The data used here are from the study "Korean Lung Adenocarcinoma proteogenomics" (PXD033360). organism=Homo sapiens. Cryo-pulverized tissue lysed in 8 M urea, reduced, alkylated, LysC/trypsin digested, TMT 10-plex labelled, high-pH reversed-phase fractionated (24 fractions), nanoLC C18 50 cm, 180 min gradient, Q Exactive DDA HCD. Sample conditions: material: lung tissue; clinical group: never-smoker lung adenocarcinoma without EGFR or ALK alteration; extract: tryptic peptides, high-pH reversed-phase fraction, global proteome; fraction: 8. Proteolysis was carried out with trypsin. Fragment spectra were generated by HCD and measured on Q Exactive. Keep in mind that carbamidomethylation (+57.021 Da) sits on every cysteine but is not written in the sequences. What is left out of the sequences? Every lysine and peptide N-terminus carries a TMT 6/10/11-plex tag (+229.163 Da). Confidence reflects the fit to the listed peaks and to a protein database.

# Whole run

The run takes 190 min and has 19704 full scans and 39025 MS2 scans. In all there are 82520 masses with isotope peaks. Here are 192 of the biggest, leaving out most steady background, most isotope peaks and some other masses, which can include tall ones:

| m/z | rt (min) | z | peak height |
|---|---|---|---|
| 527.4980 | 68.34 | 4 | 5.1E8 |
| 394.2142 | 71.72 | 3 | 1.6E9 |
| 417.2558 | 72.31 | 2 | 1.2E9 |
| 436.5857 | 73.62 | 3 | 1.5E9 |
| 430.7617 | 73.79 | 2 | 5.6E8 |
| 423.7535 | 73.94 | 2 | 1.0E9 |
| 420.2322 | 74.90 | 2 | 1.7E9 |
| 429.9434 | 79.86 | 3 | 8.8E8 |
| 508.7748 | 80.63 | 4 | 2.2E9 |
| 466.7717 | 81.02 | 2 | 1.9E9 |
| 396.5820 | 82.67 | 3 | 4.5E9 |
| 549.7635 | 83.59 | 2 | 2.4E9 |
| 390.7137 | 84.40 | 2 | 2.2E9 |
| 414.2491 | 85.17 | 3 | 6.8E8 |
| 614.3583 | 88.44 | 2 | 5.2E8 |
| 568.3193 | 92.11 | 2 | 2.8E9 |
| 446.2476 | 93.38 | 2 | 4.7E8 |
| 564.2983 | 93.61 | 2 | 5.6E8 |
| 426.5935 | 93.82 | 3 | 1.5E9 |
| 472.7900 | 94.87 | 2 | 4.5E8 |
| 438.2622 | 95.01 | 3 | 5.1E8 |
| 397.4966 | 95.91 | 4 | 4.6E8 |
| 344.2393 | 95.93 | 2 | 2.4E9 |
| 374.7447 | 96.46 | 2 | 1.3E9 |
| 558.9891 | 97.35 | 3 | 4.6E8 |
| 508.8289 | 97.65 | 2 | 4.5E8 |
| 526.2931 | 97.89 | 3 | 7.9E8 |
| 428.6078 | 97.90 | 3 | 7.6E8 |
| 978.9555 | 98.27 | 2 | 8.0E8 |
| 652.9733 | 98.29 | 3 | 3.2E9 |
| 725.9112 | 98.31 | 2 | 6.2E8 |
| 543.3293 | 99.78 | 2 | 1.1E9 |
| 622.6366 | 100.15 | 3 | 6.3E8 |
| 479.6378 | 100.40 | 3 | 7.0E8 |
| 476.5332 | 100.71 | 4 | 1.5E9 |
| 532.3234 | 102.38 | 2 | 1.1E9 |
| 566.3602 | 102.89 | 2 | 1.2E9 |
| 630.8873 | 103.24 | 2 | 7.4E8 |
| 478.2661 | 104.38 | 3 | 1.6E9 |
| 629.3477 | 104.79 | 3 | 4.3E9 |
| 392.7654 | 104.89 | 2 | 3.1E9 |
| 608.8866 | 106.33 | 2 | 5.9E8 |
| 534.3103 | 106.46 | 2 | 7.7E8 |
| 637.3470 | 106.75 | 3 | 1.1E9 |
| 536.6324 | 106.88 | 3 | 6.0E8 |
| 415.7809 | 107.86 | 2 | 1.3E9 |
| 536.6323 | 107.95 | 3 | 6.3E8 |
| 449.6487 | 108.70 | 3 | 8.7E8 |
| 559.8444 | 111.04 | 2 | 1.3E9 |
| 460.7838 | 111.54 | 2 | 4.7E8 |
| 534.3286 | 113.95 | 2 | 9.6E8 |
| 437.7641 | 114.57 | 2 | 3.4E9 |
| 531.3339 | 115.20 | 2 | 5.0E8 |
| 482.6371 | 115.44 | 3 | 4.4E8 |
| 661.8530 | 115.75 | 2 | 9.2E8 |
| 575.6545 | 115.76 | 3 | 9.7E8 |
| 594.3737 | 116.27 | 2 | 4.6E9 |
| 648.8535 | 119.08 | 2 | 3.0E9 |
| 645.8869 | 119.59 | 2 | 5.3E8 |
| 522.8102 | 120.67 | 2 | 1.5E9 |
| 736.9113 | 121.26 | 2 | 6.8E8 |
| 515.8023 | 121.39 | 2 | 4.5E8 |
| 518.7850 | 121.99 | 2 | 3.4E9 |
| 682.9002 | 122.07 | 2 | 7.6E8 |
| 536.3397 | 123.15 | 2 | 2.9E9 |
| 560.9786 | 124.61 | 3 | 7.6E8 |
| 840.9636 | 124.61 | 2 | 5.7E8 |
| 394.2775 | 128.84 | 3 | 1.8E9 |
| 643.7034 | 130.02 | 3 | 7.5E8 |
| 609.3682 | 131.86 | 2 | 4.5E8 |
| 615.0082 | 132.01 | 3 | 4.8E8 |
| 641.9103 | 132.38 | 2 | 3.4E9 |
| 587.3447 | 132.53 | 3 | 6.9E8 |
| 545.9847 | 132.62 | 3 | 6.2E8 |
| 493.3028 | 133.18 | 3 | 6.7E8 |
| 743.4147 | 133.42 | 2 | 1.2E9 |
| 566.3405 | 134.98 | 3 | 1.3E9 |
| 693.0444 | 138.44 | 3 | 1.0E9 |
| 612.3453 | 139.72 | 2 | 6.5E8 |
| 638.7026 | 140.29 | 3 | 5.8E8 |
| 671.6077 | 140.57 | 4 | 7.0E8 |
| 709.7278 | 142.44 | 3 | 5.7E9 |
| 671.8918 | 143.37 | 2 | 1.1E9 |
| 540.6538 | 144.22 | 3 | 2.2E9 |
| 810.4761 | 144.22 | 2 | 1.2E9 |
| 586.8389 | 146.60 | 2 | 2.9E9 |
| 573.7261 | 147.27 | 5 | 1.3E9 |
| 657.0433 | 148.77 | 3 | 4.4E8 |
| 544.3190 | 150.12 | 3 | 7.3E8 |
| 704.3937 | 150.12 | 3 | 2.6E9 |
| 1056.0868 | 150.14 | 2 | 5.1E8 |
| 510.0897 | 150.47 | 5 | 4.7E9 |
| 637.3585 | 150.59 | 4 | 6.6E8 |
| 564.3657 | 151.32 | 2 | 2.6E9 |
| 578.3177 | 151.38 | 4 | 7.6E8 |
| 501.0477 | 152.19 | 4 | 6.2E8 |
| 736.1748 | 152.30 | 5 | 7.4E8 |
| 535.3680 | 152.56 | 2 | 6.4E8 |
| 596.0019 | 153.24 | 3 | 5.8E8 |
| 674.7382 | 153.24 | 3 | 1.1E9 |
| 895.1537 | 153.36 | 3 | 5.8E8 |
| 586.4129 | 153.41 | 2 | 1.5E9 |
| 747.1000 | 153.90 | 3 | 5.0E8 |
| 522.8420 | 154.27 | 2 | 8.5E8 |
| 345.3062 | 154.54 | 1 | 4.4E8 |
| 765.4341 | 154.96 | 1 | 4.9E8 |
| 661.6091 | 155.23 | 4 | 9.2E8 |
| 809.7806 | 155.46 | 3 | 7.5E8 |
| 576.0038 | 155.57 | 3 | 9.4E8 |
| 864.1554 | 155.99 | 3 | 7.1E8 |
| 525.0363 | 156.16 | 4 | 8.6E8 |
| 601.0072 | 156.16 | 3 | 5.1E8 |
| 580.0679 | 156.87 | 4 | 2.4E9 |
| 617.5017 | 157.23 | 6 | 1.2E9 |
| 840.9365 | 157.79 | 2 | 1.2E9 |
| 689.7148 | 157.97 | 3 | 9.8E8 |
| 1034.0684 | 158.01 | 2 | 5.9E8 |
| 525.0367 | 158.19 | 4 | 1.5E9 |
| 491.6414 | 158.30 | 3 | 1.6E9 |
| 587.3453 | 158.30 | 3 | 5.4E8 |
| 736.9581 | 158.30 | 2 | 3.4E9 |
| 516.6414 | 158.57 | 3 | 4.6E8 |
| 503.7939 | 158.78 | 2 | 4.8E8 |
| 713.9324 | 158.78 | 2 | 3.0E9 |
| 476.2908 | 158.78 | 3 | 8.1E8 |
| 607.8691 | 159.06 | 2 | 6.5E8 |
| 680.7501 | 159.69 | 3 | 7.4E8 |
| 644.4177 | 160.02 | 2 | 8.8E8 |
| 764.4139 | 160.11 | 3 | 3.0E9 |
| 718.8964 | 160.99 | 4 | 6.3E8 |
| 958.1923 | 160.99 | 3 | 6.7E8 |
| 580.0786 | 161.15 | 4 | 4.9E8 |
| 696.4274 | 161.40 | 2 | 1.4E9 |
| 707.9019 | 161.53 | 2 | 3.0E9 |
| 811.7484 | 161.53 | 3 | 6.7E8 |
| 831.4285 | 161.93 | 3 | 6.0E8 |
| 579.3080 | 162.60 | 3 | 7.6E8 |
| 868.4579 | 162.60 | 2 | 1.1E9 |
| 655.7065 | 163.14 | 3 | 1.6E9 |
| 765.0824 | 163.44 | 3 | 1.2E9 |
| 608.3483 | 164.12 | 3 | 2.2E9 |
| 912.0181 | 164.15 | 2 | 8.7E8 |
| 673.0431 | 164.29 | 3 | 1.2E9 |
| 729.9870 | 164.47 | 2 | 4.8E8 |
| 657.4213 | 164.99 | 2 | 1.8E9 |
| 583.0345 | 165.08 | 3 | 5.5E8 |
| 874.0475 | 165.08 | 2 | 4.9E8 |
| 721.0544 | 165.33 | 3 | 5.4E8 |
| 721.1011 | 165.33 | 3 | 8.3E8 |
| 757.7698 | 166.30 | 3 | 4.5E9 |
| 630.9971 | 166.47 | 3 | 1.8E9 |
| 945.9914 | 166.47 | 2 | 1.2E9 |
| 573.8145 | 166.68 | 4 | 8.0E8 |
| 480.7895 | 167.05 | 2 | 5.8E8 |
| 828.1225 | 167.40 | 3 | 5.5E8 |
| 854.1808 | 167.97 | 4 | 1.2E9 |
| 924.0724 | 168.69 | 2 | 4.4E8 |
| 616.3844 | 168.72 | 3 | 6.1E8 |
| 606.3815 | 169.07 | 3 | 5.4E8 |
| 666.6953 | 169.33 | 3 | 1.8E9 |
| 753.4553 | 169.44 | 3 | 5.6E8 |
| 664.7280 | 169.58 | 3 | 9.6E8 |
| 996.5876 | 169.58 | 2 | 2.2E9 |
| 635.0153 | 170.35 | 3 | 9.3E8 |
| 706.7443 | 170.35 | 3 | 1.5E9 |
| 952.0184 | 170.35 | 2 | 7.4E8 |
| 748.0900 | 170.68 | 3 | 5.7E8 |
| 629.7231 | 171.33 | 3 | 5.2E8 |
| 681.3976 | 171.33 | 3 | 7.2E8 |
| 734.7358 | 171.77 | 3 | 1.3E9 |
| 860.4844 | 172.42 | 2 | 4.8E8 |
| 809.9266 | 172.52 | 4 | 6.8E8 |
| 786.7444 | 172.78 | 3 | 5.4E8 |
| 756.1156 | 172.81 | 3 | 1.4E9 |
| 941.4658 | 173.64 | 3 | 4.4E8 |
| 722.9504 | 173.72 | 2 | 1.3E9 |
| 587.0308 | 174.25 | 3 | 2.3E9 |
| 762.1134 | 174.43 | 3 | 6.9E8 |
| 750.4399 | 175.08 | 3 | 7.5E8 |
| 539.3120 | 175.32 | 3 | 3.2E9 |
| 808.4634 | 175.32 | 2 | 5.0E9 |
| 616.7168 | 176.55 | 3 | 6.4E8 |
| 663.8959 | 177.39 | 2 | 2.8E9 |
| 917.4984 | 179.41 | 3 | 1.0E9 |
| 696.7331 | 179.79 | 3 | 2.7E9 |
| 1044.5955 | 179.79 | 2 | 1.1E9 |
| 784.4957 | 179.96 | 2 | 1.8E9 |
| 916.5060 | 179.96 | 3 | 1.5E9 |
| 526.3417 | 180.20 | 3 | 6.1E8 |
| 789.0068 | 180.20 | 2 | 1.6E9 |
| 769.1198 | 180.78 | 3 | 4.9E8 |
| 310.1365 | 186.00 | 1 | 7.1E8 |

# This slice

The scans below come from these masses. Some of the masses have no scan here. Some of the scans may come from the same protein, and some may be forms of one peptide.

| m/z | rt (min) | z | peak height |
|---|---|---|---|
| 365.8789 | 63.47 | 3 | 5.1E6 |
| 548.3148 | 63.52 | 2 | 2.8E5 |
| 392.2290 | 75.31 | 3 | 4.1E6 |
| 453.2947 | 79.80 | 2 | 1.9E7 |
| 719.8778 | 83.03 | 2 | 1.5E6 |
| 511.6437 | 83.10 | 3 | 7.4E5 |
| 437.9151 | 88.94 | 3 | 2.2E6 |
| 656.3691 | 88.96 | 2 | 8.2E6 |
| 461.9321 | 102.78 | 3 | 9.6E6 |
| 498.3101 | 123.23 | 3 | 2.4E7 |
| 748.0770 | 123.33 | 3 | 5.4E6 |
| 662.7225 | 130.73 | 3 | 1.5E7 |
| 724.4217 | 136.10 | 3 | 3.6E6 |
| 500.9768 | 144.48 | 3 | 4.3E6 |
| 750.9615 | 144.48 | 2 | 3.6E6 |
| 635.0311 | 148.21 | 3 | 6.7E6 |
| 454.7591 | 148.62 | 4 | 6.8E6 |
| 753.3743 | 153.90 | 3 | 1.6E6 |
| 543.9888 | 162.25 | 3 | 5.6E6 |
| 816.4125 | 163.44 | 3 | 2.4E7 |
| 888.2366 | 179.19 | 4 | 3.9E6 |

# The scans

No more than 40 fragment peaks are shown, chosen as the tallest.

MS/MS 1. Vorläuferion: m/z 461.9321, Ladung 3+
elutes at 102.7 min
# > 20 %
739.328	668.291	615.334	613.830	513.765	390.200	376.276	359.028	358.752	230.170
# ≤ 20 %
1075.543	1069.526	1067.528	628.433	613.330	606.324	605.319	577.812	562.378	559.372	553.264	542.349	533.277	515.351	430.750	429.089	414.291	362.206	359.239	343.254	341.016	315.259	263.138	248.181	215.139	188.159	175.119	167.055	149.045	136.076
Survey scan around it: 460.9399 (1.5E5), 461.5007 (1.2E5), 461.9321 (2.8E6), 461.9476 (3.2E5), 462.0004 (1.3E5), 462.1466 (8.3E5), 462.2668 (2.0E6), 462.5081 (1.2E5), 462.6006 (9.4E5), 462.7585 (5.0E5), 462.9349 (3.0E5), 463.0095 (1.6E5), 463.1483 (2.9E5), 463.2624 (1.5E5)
First choice: CYDALRK
Certainty: 99%
Peak assignments: 136.076: imm(Y), 230.170: intact tag, 358.752: y4^2+, 362.206: a1, 376.276: y1, 390.200: b1, 515.351: y2-NH3, 553.264: b2, 628.433: y3-NH3, 668.291: b3, 739.328: b4

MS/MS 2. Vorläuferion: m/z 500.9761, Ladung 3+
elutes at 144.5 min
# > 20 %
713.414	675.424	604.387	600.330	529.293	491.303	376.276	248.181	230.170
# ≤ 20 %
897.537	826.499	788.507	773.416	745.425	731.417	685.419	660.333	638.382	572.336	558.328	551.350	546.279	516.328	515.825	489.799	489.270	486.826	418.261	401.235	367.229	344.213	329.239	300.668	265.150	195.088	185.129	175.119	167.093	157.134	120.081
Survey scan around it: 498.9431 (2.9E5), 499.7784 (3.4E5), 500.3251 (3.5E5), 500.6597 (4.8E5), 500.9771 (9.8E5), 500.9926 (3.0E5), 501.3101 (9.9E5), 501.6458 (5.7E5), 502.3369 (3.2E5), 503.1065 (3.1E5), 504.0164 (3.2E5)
First choice: NGQALLALDK
Certainty: 99%
Peak assignments: 157.134: int. AL-CO, 185.129: int. AL, 230.170: intact tag, 344.213: b1, 376.276: y1, 401.235: b2, 491.303: y2, 529.293: b3, 572.336: a4, 600.330: b4, 604.387: y3, 675.424: y4, 685.419: a5, 713.414: b5, 788.507: y5, 826.499: b6, 897.537: b7

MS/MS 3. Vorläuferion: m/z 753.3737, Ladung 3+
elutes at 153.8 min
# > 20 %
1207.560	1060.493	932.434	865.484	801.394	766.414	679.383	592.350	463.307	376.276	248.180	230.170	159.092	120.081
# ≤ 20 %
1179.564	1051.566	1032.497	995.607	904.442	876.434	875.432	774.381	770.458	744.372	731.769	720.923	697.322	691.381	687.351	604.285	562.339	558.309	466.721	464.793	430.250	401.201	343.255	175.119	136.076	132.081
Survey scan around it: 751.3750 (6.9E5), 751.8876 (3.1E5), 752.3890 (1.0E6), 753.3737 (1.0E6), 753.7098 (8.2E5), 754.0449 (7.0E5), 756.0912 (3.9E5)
First choice: AEQEGGMQFWVSSESK
Certainty: 99%
Peak assignments: 120.081: imm(F), 159.092: imm(W), 230.170: intact tag, 376.276: y1, 430.250: b2, 463.307: y2, 558.309: b3, 592.350: y3, 679.383: y4, 687.351: b4, 744.372: b5, 766.414: y5, 801.394: b6, 865.484: y6, 904.442: a7, 932.434: b7, 1032.497: a8, 1051.566: y7, 1060.493: b8, 1179.564: a9, 1207.560: b9

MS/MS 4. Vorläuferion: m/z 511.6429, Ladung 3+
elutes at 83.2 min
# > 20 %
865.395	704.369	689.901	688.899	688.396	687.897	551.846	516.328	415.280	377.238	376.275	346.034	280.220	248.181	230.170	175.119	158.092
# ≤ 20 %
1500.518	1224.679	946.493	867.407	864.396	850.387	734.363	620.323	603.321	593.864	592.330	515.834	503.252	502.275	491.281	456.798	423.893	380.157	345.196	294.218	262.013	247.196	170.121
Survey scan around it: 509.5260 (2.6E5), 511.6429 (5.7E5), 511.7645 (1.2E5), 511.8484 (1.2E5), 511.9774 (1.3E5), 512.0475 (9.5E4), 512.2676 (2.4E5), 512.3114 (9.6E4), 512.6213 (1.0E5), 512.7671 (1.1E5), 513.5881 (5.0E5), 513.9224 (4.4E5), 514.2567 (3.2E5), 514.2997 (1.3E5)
First choice: KLETTAQQR
Certainty: 99%
Peak assignments: 158.092: y1-NH3, 175.119: y1, 230.170: intact tag, 294.218: b1^2+, 415.280: b3^2+, 456.798: b4-H2O^2+, 502.275: y4, 516.328: b5^2+, 551.846: b6^2+, 603.321: y5, 704.369: y6, 946.493: y8

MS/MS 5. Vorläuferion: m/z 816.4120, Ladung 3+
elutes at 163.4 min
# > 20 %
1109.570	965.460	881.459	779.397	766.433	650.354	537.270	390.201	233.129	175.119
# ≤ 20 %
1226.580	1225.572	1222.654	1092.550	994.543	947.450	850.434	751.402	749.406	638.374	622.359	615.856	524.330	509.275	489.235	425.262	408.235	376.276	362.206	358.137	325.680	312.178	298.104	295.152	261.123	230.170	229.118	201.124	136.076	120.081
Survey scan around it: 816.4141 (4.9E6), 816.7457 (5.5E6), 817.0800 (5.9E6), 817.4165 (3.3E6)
First choice: CFLEADPYIDIDQNVLHR
Certainty: 99%
Peak assignments: 120.081: imm(F), 136.076: imm(Y), 175.119: y1, 201.124: int. ID-CO, 229.118: int. ID, 230.170: intact tag, 233.129: int. PY-CO, 261.123: int. PY, 295.152: y2-NH3, 312.178: y2, 358.137: int. DQN, 362.206: a1, 390.201: b1, 408.235: y3-NH3, 425.262: y3, 489.235: int. DPYI, 509.275: a2, 524.330: y4, 537.270: b2, 622.359: a3, 638.374: y5, 650.354: b3, 749.406: y6-NH3, 751.402: a4, 766.433: y6, 779.397: b4, 850.434: b5, 881.459: y7, 947.450: b6-H2O, 965.460: b6, 994.543: y8, 1092.550: y9-NH3, 1109.570: y9, 1222.654: y10, 1225.572: b8, 1226.580: b8 isotope

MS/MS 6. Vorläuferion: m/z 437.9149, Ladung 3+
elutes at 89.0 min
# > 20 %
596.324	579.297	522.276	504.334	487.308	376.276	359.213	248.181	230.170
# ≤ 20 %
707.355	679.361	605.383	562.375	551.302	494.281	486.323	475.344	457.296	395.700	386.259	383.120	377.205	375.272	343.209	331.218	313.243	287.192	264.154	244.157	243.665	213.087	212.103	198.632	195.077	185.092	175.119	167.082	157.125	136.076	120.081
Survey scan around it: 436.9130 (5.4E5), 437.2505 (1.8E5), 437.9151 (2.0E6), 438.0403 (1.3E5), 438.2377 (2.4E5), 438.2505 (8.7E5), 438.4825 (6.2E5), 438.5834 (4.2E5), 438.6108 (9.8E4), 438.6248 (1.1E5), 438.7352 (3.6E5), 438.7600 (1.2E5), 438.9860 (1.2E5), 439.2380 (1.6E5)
First choice: EYGQTQK
Certainty: 99%
Peak assignments: 136.076: imm(Y), 230.170: intact tag, 244.157: y2-NH3^2+, 331.218: a1, 359.213: b1, 376.276: y1, 486.323: y2-H2O, 487.308: y2-NH3, 494.281: a2, 504.334: y2, 522.276: b2, 551.302: a3, 579.297: b3, 605.383: y3, 679.361: a4, 707.355: b4

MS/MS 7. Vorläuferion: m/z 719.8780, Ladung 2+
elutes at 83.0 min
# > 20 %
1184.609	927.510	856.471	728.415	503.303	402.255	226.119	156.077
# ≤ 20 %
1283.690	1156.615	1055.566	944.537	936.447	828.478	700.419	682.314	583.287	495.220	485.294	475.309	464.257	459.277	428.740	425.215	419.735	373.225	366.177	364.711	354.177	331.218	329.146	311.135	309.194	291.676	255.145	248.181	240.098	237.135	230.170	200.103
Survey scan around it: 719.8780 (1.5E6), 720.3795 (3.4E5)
First choice: TATPQQAQEVH
Certainty: 99%
Peak assignments: 156.077: y1, 200.103: int. QA, 226.119: int. PQ, 230.170: intact tag, 237.135: y2-H2O, 255.145: y2, 311.135: int. AQE-H2O, 329.146: int. AQE, 331.218: b1, 354.177: int. PQQ, 366.177: y3-H2O, 402.255: b2, 425.215: int. PQQA, 475.309: a3, 485.294: b3-H2O, 495.220: y4-NH3, 503.303: b3, 583.287: y5, 682.314: int. PQQAQE, 700.419: a5, 728.415: b5, 828.478: a6, 856.471: b6, 927.510: b7, 936.447: y8, 1055.566: b8, 1156.615: a9, 1184.609: b9, 1283.690: b10

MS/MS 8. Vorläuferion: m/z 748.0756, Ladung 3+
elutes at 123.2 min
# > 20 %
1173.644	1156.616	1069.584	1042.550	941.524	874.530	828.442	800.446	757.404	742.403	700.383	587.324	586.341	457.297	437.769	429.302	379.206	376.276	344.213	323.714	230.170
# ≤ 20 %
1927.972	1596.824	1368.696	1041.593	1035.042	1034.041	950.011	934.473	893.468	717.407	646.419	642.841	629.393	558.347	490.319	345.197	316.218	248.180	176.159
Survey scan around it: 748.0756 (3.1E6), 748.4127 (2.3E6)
First choice: NLENGALQPSDLDRNK
Certainty: 99%
Peak assignments: 230.170: intact tag, 316.218: a1, 323.714: y3^2+, 344.213: b1, 376.276: y1, 429.302: a2, 437.769: y5^2+, 457.297: b2, 490.319: y2, 558.347: a3, 586.341: b3, 587.324: y8^2+, 629.393: y3-NH3, 642.841: y9-NH3^2+, 646.419: y3, 700.383: b4, 742.403: p-NH3^3+, 757.404: b5, 800.446: a6, 828.442: b6, 874.530: y5, 893.468: y14^2+, 941.524: b7, 950.011: y15^2+, 1041.593: a8, 1069.584: b8, 1156.616: y8-NH3, 1173.644: y8, 1368.696: b11

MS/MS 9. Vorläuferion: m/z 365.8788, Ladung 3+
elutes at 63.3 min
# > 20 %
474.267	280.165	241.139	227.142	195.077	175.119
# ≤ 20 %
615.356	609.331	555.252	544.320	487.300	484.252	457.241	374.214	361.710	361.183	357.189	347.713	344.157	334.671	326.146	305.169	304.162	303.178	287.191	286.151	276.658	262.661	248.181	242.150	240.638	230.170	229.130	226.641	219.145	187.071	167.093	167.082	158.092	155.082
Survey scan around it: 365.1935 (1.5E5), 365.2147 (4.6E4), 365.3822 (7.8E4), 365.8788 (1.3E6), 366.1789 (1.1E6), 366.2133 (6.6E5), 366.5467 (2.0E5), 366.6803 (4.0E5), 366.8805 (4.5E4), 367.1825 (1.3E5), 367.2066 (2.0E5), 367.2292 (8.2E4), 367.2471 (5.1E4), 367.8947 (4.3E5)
First choice: GHQGLQAR
Certainty: 98%
Peak assignments: 158.092: y1-NH3, 175.119: y1, 229.130: y2-NH3, 230.170: intact tag, 276.658: b3^2+, 287.191: b1, 305.169: b4^2+, 357.189: y3-NH3, 361.710: b5^2+, 374.214: y3, 487.300: y4, 544.320: y5, 609.331: b4

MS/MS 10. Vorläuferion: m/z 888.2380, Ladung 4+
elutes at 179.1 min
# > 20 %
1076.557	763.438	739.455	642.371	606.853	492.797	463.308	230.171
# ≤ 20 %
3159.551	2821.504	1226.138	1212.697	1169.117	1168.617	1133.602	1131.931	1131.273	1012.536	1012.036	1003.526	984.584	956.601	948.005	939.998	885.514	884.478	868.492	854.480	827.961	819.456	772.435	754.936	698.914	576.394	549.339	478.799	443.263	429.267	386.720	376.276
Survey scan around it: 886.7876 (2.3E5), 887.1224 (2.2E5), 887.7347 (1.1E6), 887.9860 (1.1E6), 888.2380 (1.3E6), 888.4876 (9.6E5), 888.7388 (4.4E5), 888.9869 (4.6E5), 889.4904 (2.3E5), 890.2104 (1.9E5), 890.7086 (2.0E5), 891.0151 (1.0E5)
First choice: RTPMGIVLDALEQQEEGINRLTDYISK selected as M+2
Certainty: 99%
Peak assignments: 230.171: intact tag, 376.276: y1, 386.720: b5^2+, 443.263: b6^2+, 463.308: y2, 492.797: b7^2+, 549.339: b8^2+, 576.394: y3, 606.853: b9^2+, 642.371: b10^2+, 698.914: b11^2+, 739.455: y4, 754.936: y11^2+, 763.438: b12^2+, 772.435: b5, 819.456: y12^2+, 854.480: y5, 868.492: b6-NH3, 885.514: b6, 948.005: y14^2+, 984.584: b7, 1003.526: y15-NH3^2+, 1012.036: y15^2+, 1012.536: y15^2+ isotope, 1076.557: y16^2+, 1168.617: y18^2+, 1169.117: y18^2+ isotope, 1212.697: b9, 1226.138: y19^2+

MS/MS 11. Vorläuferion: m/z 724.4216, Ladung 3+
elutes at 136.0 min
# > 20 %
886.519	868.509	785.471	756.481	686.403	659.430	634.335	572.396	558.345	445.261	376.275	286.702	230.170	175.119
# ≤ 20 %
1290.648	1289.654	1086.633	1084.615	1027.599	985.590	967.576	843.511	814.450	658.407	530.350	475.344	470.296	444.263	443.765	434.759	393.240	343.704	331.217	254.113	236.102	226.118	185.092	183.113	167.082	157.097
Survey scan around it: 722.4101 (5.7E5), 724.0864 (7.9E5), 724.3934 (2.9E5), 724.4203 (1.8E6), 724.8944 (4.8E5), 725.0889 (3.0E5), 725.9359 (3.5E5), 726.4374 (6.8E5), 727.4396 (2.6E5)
First choice: TNIQVTVTGPSSPSPVK selected as M+1
Certainty: 99%
Peak assignments: 157.097: int. PS-CO, 167.082: int. PS-H2O, 185.092: int. PS, 230.170: intact tag, 286.702: y3^2+, 331.217: b1, 376.275: y1, 445.261: b2, 475.344: y2, 530.350: a3, 558.345: b3, 572.396: y3, 658.407: a4, 659.430: y4, 686.403: b4, 756.481: y5, 785.471: b5, 843.511: y6, 868.509: b6-H2O, 886.519: b6, 967.576: b7-H2O, 985.590: b7, 1027.599: y8, 1084.615: y9, 1086.633: b8

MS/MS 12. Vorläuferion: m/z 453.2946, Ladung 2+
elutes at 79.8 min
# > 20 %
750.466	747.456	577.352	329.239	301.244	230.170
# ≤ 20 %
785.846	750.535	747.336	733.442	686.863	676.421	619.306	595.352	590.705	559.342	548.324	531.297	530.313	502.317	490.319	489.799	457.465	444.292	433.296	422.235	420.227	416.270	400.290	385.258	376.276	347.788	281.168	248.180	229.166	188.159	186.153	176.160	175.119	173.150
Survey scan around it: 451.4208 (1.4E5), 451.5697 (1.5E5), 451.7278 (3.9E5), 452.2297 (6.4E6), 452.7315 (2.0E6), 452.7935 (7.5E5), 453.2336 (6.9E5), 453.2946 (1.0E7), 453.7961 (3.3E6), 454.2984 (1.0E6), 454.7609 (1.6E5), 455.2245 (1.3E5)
First choice: unassigned

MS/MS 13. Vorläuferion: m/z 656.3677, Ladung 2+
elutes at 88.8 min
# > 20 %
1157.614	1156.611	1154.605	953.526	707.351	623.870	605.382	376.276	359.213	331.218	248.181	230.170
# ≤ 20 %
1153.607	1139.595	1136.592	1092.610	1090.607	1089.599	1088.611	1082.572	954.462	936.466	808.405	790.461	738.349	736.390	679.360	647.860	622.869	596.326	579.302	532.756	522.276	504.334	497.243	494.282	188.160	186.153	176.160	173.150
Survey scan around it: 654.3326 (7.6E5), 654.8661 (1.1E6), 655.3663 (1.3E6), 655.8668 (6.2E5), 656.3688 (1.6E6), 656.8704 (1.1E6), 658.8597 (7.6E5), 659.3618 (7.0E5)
Same neutral mass as scan 6, at another charge and at about the same time. Shared peaks include that scan's b1, b2, b3, b4, y1, y2 and y3.
First choice: EYGQTQK
Certainty: 99%
Peak assignments: 230.170: intact tag, 331.218: a1, 359.213: b1, 376.276: y1, 494.282: a2, 504.334: y2, 522.276: b2, 579.302: b3, 605.382: y3, 647.860: p-NH3^2+, 679.360: a4, 707.351: b4, 790.461: y5, 808.405: b5, 936.466: b6, 953.526: y6

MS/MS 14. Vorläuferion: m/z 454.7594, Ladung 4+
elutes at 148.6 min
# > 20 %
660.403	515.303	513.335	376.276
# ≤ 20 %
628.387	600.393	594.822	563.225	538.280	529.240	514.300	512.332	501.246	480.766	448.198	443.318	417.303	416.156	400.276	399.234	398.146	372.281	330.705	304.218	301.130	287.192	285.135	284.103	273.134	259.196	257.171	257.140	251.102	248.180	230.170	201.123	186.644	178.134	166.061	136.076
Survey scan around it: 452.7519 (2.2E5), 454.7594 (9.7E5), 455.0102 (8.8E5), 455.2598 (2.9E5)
First choice: GIDILDYHFHK
Certainty: 99%
Peak assignments: 136.076: imm(Y), 230.170: intact tag, 257.140: int. HF-CO, 257.171: y2^2+, 259.196: a1, 273.134: int. YH-CO, 285.135: int. HF, 287.192: b1, 301.130: int. YH, 330.705: y3^2+, 372.281: a2, 376.276: y1, 399.234: y4^2+, 400.276: b2, 416.156: int. DYH, 448.198: int. YHF, 480.766: y5^2+, 513.335: y2, 515.303: b3, 529.240: int. LDYH, 538.280: y6^2+, 563.225: int. DYHF, 594.822: y7^2+, 600.393: a4, 628.387: b4, 660.403: y3

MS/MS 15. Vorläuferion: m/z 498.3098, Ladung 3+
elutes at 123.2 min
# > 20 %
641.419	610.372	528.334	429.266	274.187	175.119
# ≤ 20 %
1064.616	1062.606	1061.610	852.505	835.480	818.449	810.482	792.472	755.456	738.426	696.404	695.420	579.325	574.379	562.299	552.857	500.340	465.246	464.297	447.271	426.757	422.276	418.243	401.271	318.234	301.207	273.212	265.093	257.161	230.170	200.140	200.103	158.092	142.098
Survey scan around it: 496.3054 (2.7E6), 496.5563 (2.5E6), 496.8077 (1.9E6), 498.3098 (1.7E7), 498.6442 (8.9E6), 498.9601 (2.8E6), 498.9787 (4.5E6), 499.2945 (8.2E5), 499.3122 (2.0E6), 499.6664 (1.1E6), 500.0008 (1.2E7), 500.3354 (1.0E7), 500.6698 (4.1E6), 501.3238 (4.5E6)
First choice: AQVLPPLRDVR
Certainty: 99%
Peak assignments: 158.092: y1-NH3, 175.119: y1, 230.170: intact tag, 257.161: y2-NH3, 273.212: a1, 274.187: y2, 301.207: b1, 401.271: a2, 418.243: y7-NH3^2+, 426.757: y7^2+, 429.266: b2, 464.297: int. PPLR, 500.340: a3, 528.334: b3, 552.857: b8^2+, 579.325: int. PPLRD, 610.372: b9^2+, 641.419: b4, 738.426: y6-NH3, 755.456: y6, 835.480: y7-NH3, 852.505: y7

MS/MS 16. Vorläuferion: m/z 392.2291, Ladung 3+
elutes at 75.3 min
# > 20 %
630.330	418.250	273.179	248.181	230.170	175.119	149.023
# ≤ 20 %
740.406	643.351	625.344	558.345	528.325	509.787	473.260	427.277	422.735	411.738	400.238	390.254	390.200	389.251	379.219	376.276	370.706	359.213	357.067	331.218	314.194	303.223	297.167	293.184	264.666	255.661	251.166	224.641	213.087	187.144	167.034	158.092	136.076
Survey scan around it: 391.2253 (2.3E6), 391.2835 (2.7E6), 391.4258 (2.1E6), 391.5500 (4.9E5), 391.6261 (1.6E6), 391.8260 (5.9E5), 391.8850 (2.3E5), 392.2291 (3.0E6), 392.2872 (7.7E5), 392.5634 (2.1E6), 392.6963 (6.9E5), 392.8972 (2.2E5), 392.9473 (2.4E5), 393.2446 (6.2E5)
First choice: TSPDTLRR
Certainty: 99%
Peak assignments: 158.092: y1-NH3, 175.119: y1, 213.087: int. PD, 230.170: intact tag, 264.666: y4-NH3^2+, 273.179: y4^2+, 303.223: a1, 314.194: y2-NH3, 331.218: b1, 370.706: y6-NH3^2+, 379.219: y6^2+, 390.254: a2, 400.238: b2-H2O, 418.250: b2, 422.735: y7^2+, 427.277: y3-NH3, 528.325: y4-NH3, 630.330: b4, 643.351: y5-NH3, 740.406: y6-NH3

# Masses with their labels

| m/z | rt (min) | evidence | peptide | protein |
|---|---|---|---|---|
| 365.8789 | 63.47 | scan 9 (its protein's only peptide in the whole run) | GHQGLQAR | THAP3 (rests on one peptide) |
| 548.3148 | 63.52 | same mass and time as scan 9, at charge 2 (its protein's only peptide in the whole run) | GHQGLQAR | THAP3 (rests on one peptide) |
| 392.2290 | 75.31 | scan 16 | TSPDTLRR | SRSF2 |
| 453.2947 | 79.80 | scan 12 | not assigned | - |
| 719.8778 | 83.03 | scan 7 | TATPQQAQEVH | TPI1 |
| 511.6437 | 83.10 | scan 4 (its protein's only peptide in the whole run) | KLETTAQQR | WRN (rests on one peptide) |
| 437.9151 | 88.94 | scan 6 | EYGQTQK | BCKDHB |
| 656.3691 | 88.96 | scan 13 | EYGQTQK | BCKDHB |
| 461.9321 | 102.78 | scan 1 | CYDALRK | BCKDHB |
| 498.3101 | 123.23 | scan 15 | AQVLPPLRDVR | RIC8A |
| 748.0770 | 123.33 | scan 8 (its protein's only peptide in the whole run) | NLENGALQPSDLDRNK | STK24 (rests on one peptide) |
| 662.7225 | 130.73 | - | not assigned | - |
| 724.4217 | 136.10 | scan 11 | TNIQVTVTGPSSPSPVK selected as M+1 | CD109 |
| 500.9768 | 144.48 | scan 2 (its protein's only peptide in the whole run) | NGQALLALDK | ABLIM1 (rests on one peptide) |
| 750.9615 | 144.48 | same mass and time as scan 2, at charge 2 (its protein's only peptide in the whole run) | NGQALLALDK | ABLIM1 (rests on one peptide) |
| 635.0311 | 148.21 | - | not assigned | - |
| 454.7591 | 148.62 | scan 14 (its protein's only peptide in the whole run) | GIDILDYHFHK | STON1 (rests on one peptide) |
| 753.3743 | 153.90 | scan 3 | AEQEGGMQFWVSSESK | CD109 |
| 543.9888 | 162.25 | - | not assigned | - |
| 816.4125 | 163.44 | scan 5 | CFLEADPYIDIDQNVLHR | CD109 |
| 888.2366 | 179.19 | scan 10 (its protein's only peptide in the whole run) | RTPMGIVLDALEQQEEGINRLTDYISK selected as M+2 | ARL6IP5 (rests on one peptide) |

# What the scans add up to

- Scans 1, 6 and 13: 2 peptides of 2-oxoisovalerate dehydrogenase subunit beta, mitochondrial (BCKDHB, P21953). These scans cover residues 64-70 and 382-388 of its 392 residues.
- Scans 3, 5 and 11: 3 peptides of CD109 antigen (CD109, Q6YHK3). These scans cover residues 995-1012, 1115-1130 and 1203-1219 of its 1445 residues.